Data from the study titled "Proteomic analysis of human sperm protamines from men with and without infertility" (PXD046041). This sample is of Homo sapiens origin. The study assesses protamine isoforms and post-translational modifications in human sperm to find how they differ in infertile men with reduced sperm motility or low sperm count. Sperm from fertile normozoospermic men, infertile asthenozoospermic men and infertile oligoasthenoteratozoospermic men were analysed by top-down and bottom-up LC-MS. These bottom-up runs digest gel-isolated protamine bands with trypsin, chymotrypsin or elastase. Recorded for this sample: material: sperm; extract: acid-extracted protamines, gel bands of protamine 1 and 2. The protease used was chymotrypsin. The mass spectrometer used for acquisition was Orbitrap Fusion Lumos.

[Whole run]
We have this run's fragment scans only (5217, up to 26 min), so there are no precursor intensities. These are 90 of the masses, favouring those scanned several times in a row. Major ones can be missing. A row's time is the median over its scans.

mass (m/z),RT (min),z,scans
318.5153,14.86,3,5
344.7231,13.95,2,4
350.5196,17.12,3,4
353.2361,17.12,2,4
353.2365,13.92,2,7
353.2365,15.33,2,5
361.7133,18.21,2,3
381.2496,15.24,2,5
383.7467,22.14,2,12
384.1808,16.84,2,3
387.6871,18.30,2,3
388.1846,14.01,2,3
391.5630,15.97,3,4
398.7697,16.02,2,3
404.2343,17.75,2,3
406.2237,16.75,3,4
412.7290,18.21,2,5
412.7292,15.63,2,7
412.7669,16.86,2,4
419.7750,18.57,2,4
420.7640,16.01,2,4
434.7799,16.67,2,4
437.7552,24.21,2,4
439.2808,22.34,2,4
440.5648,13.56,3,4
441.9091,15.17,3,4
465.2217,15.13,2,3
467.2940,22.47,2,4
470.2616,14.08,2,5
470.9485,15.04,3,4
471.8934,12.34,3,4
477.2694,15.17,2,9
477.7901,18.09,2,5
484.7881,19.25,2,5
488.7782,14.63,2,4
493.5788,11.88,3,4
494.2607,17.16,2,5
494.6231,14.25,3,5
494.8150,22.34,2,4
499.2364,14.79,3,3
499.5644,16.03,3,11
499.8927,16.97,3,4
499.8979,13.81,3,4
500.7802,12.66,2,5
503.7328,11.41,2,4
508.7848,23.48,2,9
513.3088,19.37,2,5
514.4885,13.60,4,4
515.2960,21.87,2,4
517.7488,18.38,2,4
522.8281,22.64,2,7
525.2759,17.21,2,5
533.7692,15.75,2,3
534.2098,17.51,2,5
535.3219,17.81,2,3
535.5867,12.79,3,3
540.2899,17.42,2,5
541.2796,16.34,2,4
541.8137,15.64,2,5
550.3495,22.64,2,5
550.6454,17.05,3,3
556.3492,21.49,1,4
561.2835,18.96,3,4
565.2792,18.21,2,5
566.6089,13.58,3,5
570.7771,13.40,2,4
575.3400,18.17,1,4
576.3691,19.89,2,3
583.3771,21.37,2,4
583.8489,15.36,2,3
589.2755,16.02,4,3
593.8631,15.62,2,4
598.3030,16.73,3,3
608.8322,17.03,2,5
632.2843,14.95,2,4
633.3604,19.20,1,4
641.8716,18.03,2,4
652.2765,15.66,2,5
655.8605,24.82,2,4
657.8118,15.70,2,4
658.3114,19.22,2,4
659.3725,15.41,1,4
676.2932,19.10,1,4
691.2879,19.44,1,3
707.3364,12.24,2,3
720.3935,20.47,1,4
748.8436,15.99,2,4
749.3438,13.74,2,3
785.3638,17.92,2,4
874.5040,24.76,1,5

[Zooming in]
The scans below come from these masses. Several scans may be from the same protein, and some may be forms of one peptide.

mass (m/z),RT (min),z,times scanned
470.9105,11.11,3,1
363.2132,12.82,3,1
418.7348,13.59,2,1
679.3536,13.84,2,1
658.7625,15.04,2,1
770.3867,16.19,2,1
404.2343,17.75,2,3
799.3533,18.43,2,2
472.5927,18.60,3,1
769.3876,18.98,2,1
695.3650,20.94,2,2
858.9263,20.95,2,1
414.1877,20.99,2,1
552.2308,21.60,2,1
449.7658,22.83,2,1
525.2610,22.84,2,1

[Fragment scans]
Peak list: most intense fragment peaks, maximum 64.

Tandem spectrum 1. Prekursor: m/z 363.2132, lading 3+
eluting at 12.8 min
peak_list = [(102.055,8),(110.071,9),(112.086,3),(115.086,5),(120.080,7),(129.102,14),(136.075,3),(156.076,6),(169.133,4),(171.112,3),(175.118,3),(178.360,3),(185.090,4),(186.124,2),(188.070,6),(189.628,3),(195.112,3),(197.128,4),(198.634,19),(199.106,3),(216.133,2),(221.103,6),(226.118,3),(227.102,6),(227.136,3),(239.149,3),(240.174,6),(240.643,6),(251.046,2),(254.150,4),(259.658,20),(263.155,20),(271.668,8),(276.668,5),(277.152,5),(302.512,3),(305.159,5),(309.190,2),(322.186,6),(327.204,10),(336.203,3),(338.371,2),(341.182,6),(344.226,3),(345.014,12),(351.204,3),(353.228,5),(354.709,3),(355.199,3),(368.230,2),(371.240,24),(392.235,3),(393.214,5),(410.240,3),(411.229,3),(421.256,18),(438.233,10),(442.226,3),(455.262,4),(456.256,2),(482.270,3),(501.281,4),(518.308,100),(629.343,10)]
Marked peaks: [(102.055, "Imm-E"), (112.086, "Imm-R-17"), (120.080, "Imm-F"), (129.102, "b2^2+"), (169.133, "internal PV-28"), (185.090, "internal SP"), (197.128, "internal PV"), (199.106, "internal PE-28"), (216.133, "internal KS"), (227.102, "internal PE"), (259.658, "y4^2+"), (277.152, "b5-17^2+"), (305.159, "y2-17"), (322.186, "y2"), (327.204, "b3-17"), (344.226, "b3"), (353.228, "internal PVR"), (421.256, "y3"), (442.226, "internal KSPE"), (482.270, "internal EPVR"), (501.281, "y4-17"), (518.308, "y4"), (629.343, "y5-18")]
Leading candidate: KKSPEPVRF
How sure: 80%
Other candidates: PVASSKPVRF (prob. 20%)
More than one peptide fits the precursor and some of the fragments.
Protein: CCN family member 1 (CCN1, O00622), if the peptide is right

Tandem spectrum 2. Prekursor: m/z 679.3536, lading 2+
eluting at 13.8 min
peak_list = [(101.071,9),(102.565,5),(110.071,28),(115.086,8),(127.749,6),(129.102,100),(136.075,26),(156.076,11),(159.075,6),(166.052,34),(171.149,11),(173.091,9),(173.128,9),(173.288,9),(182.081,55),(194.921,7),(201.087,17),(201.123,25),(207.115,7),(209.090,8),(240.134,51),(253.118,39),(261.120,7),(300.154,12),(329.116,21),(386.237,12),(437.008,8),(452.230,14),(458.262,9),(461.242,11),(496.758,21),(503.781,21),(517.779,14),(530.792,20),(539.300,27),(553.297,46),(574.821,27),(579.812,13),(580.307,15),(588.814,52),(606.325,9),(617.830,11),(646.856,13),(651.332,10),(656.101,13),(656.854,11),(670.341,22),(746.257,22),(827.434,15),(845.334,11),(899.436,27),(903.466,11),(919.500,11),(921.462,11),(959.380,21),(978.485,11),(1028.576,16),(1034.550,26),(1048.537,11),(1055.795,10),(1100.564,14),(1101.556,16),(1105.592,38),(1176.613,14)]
Marked peaks: [(136.075, "Imm-Y"), (182.081, "y1"), (240.134, "b2-18"), (253.118, "y2"), (300.154, "internal DIA"), (386.237, "b3"), (452.230, "b7-18^2+"), (461.242, "b7^2+"), (517.779, "b8^2+"), (553.297, "b9^2+"), (579.812, "b10-18^2+"), (580.307, "b10-17^2+"), (588.814, "b10^2+"), (670.341, "precursor-18^2+"), (903.466, "b7-18"), (921.462, "b7"), (1034.550, "b8"), (1100.564, "y9"), (1105.592, "b9"), (1176.613, "b10")]
Leading candidate: KEKYEKDIAAY
How sure: 99%
Other candidates: n/a
Protein: High mobility group protein B1 (HMGB1, P09429) (or a close relative)

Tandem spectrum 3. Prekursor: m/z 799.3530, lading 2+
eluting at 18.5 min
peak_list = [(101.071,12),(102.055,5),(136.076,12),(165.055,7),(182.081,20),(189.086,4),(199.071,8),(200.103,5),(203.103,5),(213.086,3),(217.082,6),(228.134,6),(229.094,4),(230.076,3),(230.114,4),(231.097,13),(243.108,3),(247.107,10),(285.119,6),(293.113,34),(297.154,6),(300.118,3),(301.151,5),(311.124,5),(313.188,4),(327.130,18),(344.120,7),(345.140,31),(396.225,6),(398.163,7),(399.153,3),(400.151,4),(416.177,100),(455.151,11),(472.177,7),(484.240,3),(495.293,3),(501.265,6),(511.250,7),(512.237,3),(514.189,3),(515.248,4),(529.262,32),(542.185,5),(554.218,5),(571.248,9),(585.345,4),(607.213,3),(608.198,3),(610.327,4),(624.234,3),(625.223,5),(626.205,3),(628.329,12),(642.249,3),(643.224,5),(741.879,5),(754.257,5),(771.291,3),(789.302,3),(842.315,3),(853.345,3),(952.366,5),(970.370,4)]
Marked peaks: [(101.071, "Imm-Q"), (102.055, "Imm-E"), (136.076, "Imm-Y"), (182.081, "y1"), (189.086, "a2"), (199.071, "b2-18"), (200.103, "internal QA"), (203.103, "internal TE-28"), (213.086, "internal TE-18"), (217.082, "b2"), (228.134, "internal VQ"), (229.094, "internal NN"), (230.076, "internal ND"), (230.114, "internal TQ"), (231.097, "internal TE"), (243.108, "internal QN"), (293.113, "y2-18"), (301.151, "internal TQA"), (311.124, "y2"), (313.188, "internal QAI"), (327.130, "b3-18"), (344.120, "internal NND"), (345.140, "b3"), (398.163, "b4-18"), (399.153, "b4-17"), (416.177, "b4"), (472.177, "internal QNND"), (501.265, "a5"), (511.250, "b5-18"), (512.237, "b5-17"), (529.262, "b5"), (628.329, "b6"), (842.315, "y7"), (952.366, "y8-18"), (970.370, "y8")]
Leading candidate: DTQAIVQNNDSTEY
How sure: 99%
Other candidates: n/a
Protein: Alpha-lactalbumin (LALBA, P00711, Bos taurus), a common contaminant

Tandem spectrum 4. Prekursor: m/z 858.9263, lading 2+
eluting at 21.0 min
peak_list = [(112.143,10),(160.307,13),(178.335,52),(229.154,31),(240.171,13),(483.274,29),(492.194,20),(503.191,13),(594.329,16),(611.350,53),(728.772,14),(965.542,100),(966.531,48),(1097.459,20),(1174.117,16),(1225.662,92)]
Marked peaks: [(483.274, "y9^2+"), (492.194, "b5"), (594.329, "y5-17"), (611.350, "y5"), (965.542, "y9"), (1225.662, "y11")]
Leading candidate: SSTDTPYPGSLPPELR
How sure: 60%
Other candidates: n/a
Protein: Leucine-rich repeat-containing protein 37A (LRRC37A, A6NMS7) (or a close relative), if the peptide is right

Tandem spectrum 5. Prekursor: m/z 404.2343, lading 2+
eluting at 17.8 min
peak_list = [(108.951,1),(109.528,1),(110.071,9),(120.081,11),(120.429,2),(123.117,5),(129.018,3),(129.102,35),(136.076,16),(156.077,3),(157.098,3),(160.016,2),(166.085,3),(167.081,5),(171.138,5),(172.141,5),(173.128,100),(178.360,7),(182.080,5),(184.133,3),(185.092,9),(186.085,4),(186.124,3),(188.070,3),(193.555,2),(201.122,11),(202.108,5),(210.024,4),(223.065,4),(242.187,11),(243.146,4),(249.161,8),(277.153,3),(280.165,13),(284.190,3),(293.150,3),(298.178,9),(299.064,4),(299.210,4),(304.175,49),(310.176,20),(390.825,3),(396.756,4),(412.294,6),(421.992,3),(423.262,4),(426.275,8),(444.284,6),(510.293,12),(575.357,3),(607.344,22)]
Marked peaks: [(136.076, "Imm-Y"), (157.098, "internal PS-28"), (167.081, "internal PS-18"), (173.128, "a2"), (182.080, "y1"), (185.092, "internal PS"), (201.122, "b2"), (242.187, "internal IK"), (280.165, "b3-18"), (293.150, "y2-17"), (298.178, "b3"), (304.175, "y5^2+"), (310.176, "y2"), (423.262, "y3"), (510.293, "y4"), (607.344, "y5")]
Leading candidate: SIPSIKY
How sure: 99%
Other candidates: n/a
Protein: Phosphoglycerate kinase 2 (PGK2, P07205)

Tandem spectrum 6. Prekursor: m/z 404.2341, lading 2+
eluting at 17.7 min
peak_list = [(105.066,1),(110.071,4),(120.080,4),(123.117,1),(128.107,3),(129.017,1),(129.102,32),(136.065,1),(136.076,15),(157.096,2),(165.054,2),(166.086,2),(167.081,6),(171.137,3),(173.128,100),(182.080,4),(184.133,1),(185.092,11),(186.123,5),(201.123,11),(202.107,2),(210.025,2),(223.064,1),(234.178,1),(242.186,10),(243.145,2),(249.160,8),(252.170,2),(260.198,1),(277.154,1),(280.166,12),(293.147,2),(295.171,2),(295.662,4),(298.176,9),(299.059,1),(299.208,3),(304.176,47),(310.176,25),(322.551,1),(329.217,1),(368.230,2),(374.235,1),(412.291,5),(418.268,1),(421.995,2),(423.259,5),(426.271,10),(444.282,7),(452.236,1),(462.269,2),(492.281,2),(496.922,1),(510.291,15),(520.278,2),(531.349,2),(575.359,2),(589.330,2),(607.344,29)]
The same precursor as scan 5 and at about the same time. Shared peaks include that scan's b2, b3, y1, y2, y3, y4, y5 and y5^2+.
Marked peaks: [(136.076, "Imm-Y"), (157.096, "internal PS-28"), (167.081, "internal PS-18"), (173.128, "a2"), (182.080, "y1"), (185.092, "internal PS"), (201.123, "b2"), (242.186, "internal IK"), (280.166, "b3-18"), (293.147, "y2-17"), (295.171, "y5-18^2+"), (295.662, "y5-17^2+"), (298.176, "b3"), (304.176, "y5^2+"), (310.176, "y2"), (329.217, "internal SIK"), (423.259, "y3"), (426.271, "internal PSIK"), (492.281, "y4-18"), (510.291, "y4"), (589.330, "y5-18"), (607.344, "y5")]
Leading candidate: SIPSIKY
How sure: 99%
Other candidates: n/a
Protein: Phosphoglycerate kinase 2 (PGK2, P07205)

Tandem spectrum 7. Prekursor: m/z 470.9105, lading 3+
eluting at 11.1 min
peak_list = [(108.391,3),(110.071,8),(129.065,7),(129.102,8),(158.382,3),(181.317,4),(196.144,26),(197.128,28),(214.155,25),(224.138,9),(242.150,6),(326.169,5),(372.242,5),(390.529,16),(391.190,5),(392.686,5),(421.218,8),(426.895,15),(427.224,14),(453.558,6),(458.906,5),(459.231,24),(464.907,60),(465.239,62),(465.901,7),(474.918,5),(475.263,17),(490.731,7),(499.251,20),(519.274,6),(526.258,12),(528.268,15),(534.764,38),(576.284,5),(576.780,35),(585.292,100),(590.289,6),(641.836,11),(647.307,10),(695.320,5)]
Marked peaks: [(110.071, "Imm-H"), (129.065, "internal AG"), (214.155, "a2"), (224.138, "b2-18"), (242.150, "b2"), (326.169, "b3-17"), (390.529, "y11^3+"), (392.686, "y7^2+"), (464.907, "precursor-18^3+"), (465.239, "precursor-17^3+"), (475.263, "y4"), (490.731, "y9-17^2+"), (499.251, "y9^2+"), (526.258, "y10-17^2+"), (534.764, "y10^2+"), (576.284, "y11-18^2+"), (576.780, "y11-17^2+"), (585.292, "y11^2+"), (590.289, "y5"), (641.836, "y12^2+"), (647.307, "y6")]
Leading candidate: QITAGRHGDSVRN
How sure: 99%
Other candidates: n/a
Protein: Keratin, type II cytoskeletal 1 (KRT1, P04264) (or a close relative), a common contaminant

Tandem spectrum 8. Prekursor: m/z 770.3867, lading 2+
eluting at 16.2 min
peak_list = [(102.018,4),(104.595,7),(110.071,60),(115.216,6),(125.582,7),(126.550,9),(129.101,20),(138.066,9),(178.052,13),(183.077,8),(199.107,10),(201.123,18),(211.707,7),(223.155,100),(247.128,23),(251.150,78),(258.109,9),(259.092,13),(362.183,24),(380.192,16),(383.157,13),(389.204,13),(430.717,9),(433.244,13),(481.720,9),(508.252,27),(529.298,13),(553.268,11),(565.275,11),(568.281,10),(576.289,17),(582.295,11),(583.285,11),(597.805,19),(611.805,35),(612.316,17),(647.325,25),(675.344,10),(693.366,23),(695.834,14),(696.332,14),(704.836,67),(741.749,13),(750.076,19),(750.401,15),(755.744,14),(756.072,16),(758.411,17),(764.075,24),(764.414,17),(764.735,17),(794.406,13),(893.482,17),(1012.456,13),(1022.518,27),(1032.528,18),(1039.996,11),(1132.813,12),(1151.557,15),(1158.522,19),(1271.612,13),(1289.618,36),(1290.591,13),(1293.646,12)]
Marked peaks: [(110.071, "Imm-H"), (201.123, "internal TV"), (223.155, "a2"), (247.128, "y2"), (251.150, "b2"), (258.109, "internal EQ"), (259.092, "internal EE"), (362.183, "b3-18"), (380.192, "b3"), (389.204, "y4"), (508.252, "b4"), (565.275, "b5"), (576.289, "b10^2+"), (611.805, "b11^2+"), (647.325, "b12^2+"), (675.344, "b6-18"), (693.366, "b6"), (695.834, "b13-18^2+"), (696.332, "b13-17^2+"), (704.836, "b13^2+"), (794.406, "b7"), (893.482, "b8"), (1022.518, "b9"), (1032.528, "y10"), (1151.557, "b10"), (1271.612, "y12-18"), (1289.618, "y12"), (1293.646, "b12")]
Leading candidate: HIEQGKTVEEAADL
How sure: 99%
Other candidates: n/a
Protein: Isoaspartyl peptidase/L-asparaginase (ASRGL1, Q7L266)

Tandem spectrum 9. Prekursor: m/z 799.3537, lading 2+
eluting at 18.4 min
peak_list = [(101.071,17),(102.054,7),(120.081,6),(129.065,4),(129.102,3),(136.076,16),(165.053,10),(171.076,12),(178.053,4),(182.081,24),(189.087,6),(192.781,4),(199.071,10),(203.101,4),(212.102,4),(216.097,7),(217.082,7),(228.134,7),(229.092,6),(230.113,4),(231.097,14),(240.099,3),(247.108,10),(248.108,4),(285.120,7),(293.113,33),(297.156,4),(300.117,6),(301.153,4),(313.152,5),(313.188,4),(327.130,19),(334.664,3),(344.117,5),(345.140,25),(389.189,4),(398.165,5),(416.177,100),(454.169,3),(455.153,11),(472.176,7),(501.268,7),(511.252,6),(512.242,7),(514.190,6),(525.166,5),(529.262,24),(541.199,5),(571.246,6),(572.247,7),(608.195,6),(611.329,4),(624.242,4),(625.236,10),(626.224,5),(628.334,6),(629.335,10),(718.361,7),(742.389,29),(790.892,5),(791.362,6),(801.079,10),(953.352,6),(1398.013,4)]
The same precursor as scan 3 and at about the same time. The peaks in common include scan 3's b2, b3, b4, b5, b6 and y1.
Marked peaks: [(101.071, "Imm-Q"), (102.054, "Imm-E"), (136.076, "Imm-Y"), (182.081, "y1"), (189.087, "a2"), (199.071, "b2-18"), (203.101, "internal TE-28"), (212.102, "internal TQ-18"), (217.082, "b2"), (228.134, "internal VQ"), (229.092, "internal NN"), (230.113, "internal TQ"), (231.097, "internal TE"), (293.113, "y2-18"), (313.188, "internal QAI"), (327.130, "b3-18"), (344.117, "internal NND"), (345.140, "b3"), (398.165, "b4-18"), (416.177, "b4"), (472.176, "internal QNND"), (501.268, "a5"), (511.252, "b5-18"), (529.262, "b5"), (628.334, "b6"), (953.352, "y8-17")]
Leading candidate: DTQAIVQNNDSTEY
How sure: 90%
Other candidates: n/a
Protein: Alpha-lactalbumin (LALBA, P00711, Bos taurus), a common contaminant

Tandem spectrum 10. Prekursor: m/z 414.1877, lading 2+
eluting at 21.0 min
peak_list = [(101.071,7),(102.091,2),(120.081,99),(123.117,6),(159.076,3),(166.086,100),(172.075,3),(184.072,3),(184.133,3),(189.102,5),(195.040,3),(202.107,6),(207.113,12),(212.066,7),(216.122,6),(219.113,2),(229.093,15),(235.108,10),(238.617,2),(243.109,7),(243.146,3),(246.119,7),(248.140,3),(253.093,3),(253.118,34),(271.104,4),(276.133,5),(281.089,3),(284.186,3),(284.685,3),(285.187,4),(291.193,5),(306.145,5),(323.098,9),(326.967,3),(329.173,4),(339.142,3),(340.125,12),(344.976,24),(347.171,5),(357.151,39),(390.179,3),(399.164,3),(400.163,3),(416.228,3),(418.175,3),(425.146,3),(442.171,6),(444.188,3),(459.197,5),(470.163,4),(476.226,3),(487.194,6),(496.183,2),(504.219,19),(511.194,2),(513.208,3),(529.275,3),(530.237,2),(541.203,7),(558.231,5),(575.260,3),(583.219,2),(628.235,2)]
Marked peaks: [(101.071, "Imm-Q"), (120.081, "Imm-F"), (159.076, "internal AS"), (166.086, "y1"), (212.066, "b2-17"), (219.113, "internal FA"), (229.093, "b2"), (235.108, "y2-18"), (243.109, "internal NQ"), (248.140, "internal QF-28"), (253.118, "y2"), (276.133, "internal QF"), (306.145, "y3-18"), (339.142, "b3-18"), (340.125, "b3-17"), (347.171, "internal QFA"), (357.151, "b3"), (390.179, "internal NQF"), (476.226, "a4"), (487.194, "b4-17"), (504.219, "b4"), (558.231, "b5-17"), (575.260, "b5")]
Leading candidate: NNQFASF
How sure: 99%
Other candidates: n/a
Protein: Keratin, type II cytoskeletal 1 (KRT1, P04264) (or a close relative), a common contaminant

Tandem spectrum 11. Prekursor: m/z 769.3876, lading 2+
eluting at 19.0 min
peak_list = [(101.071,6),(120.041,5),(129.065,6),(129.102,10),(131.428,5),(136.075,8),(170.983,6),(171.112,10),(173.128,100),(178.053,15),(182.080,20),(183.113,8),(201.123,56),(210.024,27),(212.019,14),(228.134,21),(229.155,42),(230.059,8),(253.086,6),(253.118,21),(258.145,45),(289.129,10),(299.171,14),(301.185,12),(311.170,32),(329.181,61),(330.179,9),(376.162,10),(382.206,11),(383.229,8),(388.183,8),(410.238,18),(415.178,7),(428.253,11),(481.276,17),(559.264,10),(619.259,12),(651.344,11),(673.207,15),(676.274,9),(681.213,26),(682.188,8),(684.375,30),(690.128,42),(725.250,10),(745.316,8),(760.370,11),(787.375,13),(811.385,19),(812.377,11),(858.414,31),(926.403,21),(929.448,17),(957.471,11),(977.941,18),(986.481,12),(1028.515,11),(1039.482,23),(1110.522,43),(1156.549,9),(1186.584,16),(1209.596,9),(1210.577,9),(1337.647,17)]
Marked peaks: [(101.071, "internal GA-28"), (129.065, "internal GA"), (136.075, "Imm-Y"), (171.112, "internal AV"), (173.128, "a2"), (182.080, "y1"), (183.113, "b2-18"), (201.123, "b2"), (228.134, "internal VGA"), (253.118, "y2"), (258.145, "b3"), (299.171, "internal GAVA"), (301.185, "a4"), (311.170, "b4-18"), (329.181, "b4"), (410.238, "b5-18"), (428.253, "b5"), (481.276, "b6-18"), (651.344, "y6"), (926.403, "y8"), (1039.482, "y9"), (1110.522, "y10"), (1186.584, "b12"), (1209.596, "y11"), (1337.647, "y13")]
Leading candidate: TVGAVALDC[+57.0215]KGNVAY
How sure: 99%
Other candidates: n/a
Protein: Isoaspartyl peptidase/L-asparaginase (ASRGL1, Q7L266)

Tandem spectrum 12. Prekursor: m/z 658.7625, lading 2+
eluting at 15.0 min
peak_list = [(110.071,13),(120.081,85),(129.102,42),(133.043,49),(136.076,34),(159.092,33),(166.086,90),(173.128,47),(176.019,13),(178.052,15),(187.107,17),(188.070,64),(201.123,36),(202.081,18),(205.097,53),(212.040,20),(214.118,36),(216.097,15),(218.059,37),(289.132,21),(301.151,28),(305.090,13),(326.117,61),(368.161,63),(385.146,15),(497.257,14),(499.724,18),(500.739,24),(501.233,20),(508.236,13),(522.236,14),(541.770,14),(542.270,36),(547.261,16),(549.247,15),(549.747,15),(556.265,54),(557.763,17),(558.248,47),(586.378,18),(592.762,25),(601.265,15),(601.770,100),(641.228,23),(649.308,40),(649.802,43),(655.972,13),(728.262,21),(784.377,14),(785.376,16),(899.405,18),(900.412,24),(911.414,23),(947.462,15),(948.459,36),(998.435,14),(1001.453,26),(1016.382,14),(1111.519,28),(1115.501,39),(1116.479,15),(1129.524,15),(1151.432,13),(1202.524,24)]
Marked peaks: [(120.081, "Imm-F"), (133.043, "Imm-C(cam)"), (166.086, "y1"), (214.118, "b3"), (301.151, "b4"), (326.117, "y2"), (641.228, "y7"), (728.262, "y8"), (1016.382, "y12"), (1151.432, "b15")]
Leading candidate: GGVSSGGSSGGGSGC[+57.0215]F
How sure: 90%
Other candidates: n/a
Protein: Loricrin (LORICRIN, P23490)

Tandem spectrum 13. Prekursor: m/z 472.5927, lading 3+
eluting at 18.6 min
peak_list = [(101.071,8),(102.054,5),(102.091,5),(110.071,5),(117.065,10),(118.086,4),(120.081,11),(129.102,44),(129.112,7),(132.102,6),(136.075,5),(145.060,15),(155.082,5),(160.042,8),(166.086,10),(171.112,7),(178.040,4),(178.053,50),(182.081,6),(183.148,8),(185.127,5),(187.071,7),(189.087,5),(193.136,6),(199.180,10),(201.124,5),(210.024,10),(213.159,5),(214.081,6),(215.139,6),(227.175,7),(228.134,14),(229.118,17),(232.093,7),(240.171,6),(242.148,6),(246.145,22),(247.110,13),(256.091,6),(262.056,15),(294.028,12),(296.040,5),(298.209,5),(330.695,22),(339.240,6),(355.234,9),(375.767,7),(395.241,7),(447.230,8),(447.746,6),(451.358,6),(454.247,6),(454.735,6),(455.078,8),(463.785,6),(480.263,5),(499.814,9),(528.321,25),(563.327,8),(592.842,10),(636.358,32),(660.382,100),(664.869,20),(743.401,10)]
Marked peaks: [(102.054, "Imm-E"), (117.065, "a2"), (120.081, "Imm-F"), (129.112, "Imm-R"), (145.060, "b2"), (166.086, "y1"), (214.081, "b3-18"), (232.093, "b3"), (330.695, "y6^2+"), (339.240, "internal PLK"), (499.814, "y9^2+"), (528.321, "y10^2+"), (563.327, "y5"), (592.842, "y11^2+"), (636.358, "y12^2+"), (660.382, "y6"), (664.869, "y13^2+")]
Leading candidate: SGSEGPLKPGARIF
How sure: 99%
Other candidates: n/a
Protein: Collagen alpha-1(XVIII) chain (COL18A1, P39060)

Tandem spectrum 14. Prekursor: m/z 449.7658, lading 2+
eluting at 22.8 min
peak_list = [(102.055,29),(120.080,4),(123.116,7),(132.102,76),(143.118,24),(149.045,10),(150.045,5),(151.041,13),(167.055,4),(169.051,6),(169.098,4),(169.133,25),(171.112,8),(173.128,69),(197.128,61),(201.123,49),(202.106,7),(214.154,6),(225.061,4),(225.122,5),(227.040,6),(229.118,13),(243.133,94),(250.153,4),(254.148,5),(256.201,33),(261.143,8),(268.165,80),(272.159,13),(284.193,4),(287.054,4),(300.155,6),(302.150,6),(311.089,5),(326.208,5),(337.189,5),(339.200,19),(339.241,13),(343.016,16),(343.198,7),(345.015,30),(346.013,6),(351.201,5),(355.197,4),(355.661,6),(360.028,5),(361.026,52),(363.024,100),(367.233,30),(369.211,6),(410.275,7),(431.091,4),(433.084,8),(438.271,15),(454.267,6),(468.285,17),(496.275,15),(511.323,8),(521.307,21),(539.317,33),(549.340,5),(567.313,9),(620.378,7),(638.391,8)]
Marked peaks: [(102.055, "Imm-E"), (132.102, "y1"), (173.128, "a2"), (201.123, "b2"), (243.133, "y2-18"), (254.148, "b3-18"), (261.143, "y2"), (268.165, "internal APV"), (272.159, "b3"), (300.155, "internal AVE"), (339.200, "internal APVA"), (351.201, "b4-18"), (367.233, "internal PVAV"), (369.211, "b4"), (468.285, "b5"), (496.275, "internal PVAVE"), (511.323, "a6"), (521.307, "b6-18"), (539.317, "b6"), (620.378, "b7-18"), (638.391, "b7")]
Leading candidate: SLAPVAVEL
How sure: 99%
Other candidates: n/a
Protein: Phosphoglycerate kinase 2 (PGK2, P07205)

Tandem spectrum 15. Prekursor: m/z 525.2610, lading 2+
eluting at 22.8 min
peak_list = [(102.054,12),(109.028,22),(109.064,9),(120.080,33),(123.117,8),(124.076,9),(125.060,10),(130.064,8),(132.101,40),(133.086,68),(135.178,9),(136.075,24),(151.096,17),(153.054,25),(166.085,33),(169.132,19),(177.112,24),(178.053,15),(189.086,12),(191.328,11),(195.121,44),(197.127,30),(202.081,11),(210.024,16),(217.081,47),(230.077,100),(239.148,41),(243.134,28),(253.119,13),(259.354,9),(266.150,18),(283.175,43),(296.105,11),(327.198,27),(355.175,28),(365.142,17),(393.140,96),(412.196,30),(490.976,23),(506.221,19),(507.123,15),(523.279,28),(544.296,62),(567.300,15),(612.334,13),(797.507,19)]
Marked peaks: [(102.054, "Imm-E"), (132.101, "y1"), (136.075, "Imm-Y"), (202.081, "a2"), (230.077, "b2"), (243.134, "y2-18"), (365.142, "a3"), (393.140, "b3"), (506.221, "b4"), (544.296, "y5")]
Leading candidate: DNYIPVSEL
How sure: 98%
Other candidates: n/a
Protein: Cylicin-2 (CYLC2, Q14093)

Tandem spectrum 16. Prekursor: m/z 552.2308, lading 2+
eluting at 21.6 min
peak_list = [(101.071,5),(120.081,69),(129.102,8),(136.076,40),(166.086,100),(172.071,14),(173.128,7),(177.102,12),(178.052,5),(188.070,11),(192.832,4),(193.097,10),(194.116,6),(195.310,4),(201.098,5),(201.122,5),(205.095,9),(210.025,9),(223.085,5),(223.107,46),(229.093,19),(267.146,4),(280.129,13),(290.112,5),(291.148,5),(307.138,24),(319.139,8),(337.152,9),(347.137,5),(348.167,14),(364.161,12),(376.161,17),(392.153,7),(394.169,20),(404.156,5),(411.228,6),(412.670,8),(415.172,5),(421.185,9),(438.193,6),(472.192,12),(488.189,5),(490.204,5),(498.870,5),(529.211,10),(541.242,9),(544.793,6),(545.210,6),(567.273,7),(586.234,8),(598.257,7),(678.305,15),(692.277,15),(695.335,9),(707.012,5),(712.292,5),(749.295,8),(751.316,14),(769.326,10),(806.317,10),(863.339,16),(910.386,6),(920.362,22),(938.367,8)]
Marked peaks: [(120.081, "Imm-F"), (136.076, "Imm-Y"), (166.086, "y1"), (172.071, "b3"), (205.095, "y2-18"), (223.107, "y2"), (229.093, "internal GGGG"), (280.129, "y3"), (319.139, "y4-18"), (337.152, "y4"), (364.161, "a5"), (392.153, "b5"), (394.169, "y5"), (488.189, "b7-18"), (541.242, "y6"), (545.210, "b8-18"), (598.257, "y7"), (692.277, "b9-18"), (712.292, "y9"), (749.295, "b10-18"), (769.326, "y10"), (806.317, "b11-18"), (863.339, "b12-18"), (920.362, "b13-18"), (938.367, "b13")]
Leading candidate: GGGYGGGGFGGGGF
How sure: 99%
Other candidates: n/a
Protein: Keratin, type II cytoskeletal 1 (KRT1, P04264) (or a close relative), a common contaminant

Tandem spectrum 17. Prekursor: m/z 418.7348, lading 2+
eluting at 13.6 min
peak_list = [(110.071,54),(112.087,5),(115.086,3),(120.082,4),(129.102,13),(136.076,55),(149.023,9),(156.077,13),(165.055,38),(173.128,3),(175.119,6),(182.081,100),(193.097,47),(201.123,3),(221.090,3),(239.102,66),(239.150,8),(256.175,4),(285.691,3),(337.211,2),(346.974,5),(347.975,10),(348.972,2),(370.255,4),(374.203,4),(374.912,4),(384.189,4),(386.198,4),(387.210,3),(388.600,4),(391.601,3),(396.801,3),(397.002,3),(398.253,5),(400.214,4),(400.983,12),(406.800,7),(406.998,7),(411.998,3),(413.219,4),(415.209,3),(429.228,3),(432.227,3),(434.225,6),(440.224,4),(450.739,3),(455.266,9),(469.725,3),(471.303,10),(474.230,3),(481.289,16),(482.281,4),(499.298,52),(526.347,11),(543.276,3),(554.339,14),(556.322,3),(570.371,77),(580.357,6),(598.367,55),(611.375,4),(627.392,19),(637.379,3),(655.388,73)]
Marked peaks: [(112.087, "Imm-R-17"), (136.076, "Imm-Y"), (173.128, "internal TV-28"), (182.081, "y1"), (201.123, "internal TV"), (221.090, "y2-18"), (239.102, "y2"), (239.150, "b2-17"), (256.175, "b2"), (370.255, "a4"), (398.253, "b4"), (471.303, "a5"), (481.289, "b5-18"), (499.298, "b5"), (570.371, "a6"), (580.357, "b6-18"), (598.367, "b6"), (627.392, "a7"), (637.379, "b7-18"), (655.388, "b7")]
Leading candidate: VRAATVGY
How sure: 99%
Other candidates: n/a
Protein: Isoaspartyl peptidase/L-asparaginase (ASRGL1, Q7L266)

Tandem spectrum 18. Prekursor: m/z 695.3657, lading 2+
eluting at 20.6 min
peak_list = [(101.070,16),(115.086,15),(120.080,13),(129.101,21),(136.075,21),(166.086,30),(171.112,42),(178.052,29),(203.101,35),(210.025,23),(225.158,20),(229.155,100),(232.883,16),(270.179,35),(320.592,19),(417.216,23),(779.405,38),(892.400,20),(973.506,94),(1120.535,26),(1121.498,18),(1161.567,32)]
Marked peaks: [(101.070, "Imm-Q"), (171.112, "b2"), (229.155, "y2"), (270.179, "b3"), (417.216, "b4"), (779.405, "y7"), (973.506, "y9"), (1120.535, "y10"), (1161.567, "b11")]
Leading candidate: VAVM[+15.9949]PPHIGDQPL
How sure: 90%
Other candidates: n/a
Protein: Flavin reductase (NADPH) (BLVRB, P30043)

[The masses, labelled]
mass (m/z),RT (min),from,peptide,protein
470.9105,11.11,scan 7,QITAGRHGDSVRN,"KRT1 (or a close relative), a contaminant"
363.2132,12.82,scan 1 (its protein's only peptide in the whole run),KKSPEPVRF (uncertain),"CCN1, if the peptide is right (rests on one peptide)"
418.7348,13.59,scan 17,VRAATVGY,ASRGL1
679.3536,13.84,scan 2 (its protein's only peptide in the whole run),KEKYEKDIAAY,HMGB1 (or a close relative) (rests on one peptide)
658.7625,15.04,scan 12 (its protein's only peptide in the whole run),GGVSSGGSSGGGSGC[+57.0215]F,LORICRIN (rests on one peptide)
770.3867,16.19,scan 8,HIEQGKTVEEAADL,ASRGL1
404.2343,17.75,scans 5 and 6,SIPSIKY,PGK2
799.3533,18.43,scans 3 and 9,DTQAIVQNNDSTEY,"LALBA of Bos taurus, a contaminant"
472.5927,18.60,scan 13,SGSEGPLKPGARIF,COL18A1
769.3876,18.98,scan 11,TVGAVALDC[+57.0215]KGNVAY,ASRGL1
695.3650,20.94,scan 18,VAVM[+15.9949]PPHIGDQPL,BLVRB
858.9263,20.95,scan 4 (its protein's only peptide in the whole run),SSTDTPYPGSLPPELR (uncertain),"LRRC37A (or a close relative), if the peptide is right (rests on one peptide)"
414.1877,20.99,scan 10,NNQFASF,"KRT1 (or a close relative), a contaminant"
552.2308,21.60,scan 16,GGGYGGGGFGGGGF,"KRT1 (or a close relative), a contaminant"
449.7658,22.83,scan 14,SLAPVAVEL,PGK2
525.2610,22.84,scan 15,DNYIPVSEL,CYLC2

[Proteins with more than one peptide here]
- Scans 5, 6 and 14: 2 peptides of Phosphoglycerate kinase 2 (PGK2, P07205). These scans cover residues 43-49 and 77-85 of its 417 residues.
- Scans 7, 10 and 16: 3 peptides of Keratin, type II cytoskeletal 1 (KRT1, P04264), a common contaminant. These scans cover residues 91-104, 188-194 and 381-393 of its 644 residues. 1 of the peptides could also come from a close relative.
- Scans 8, 11 and 17: 3 peptides of Isoaspartyl peptidase/L-asparaginase (ASRGL1, Q7L266). These scans cover residues 28-35, 168-182 and 237-250 of its 308 residues.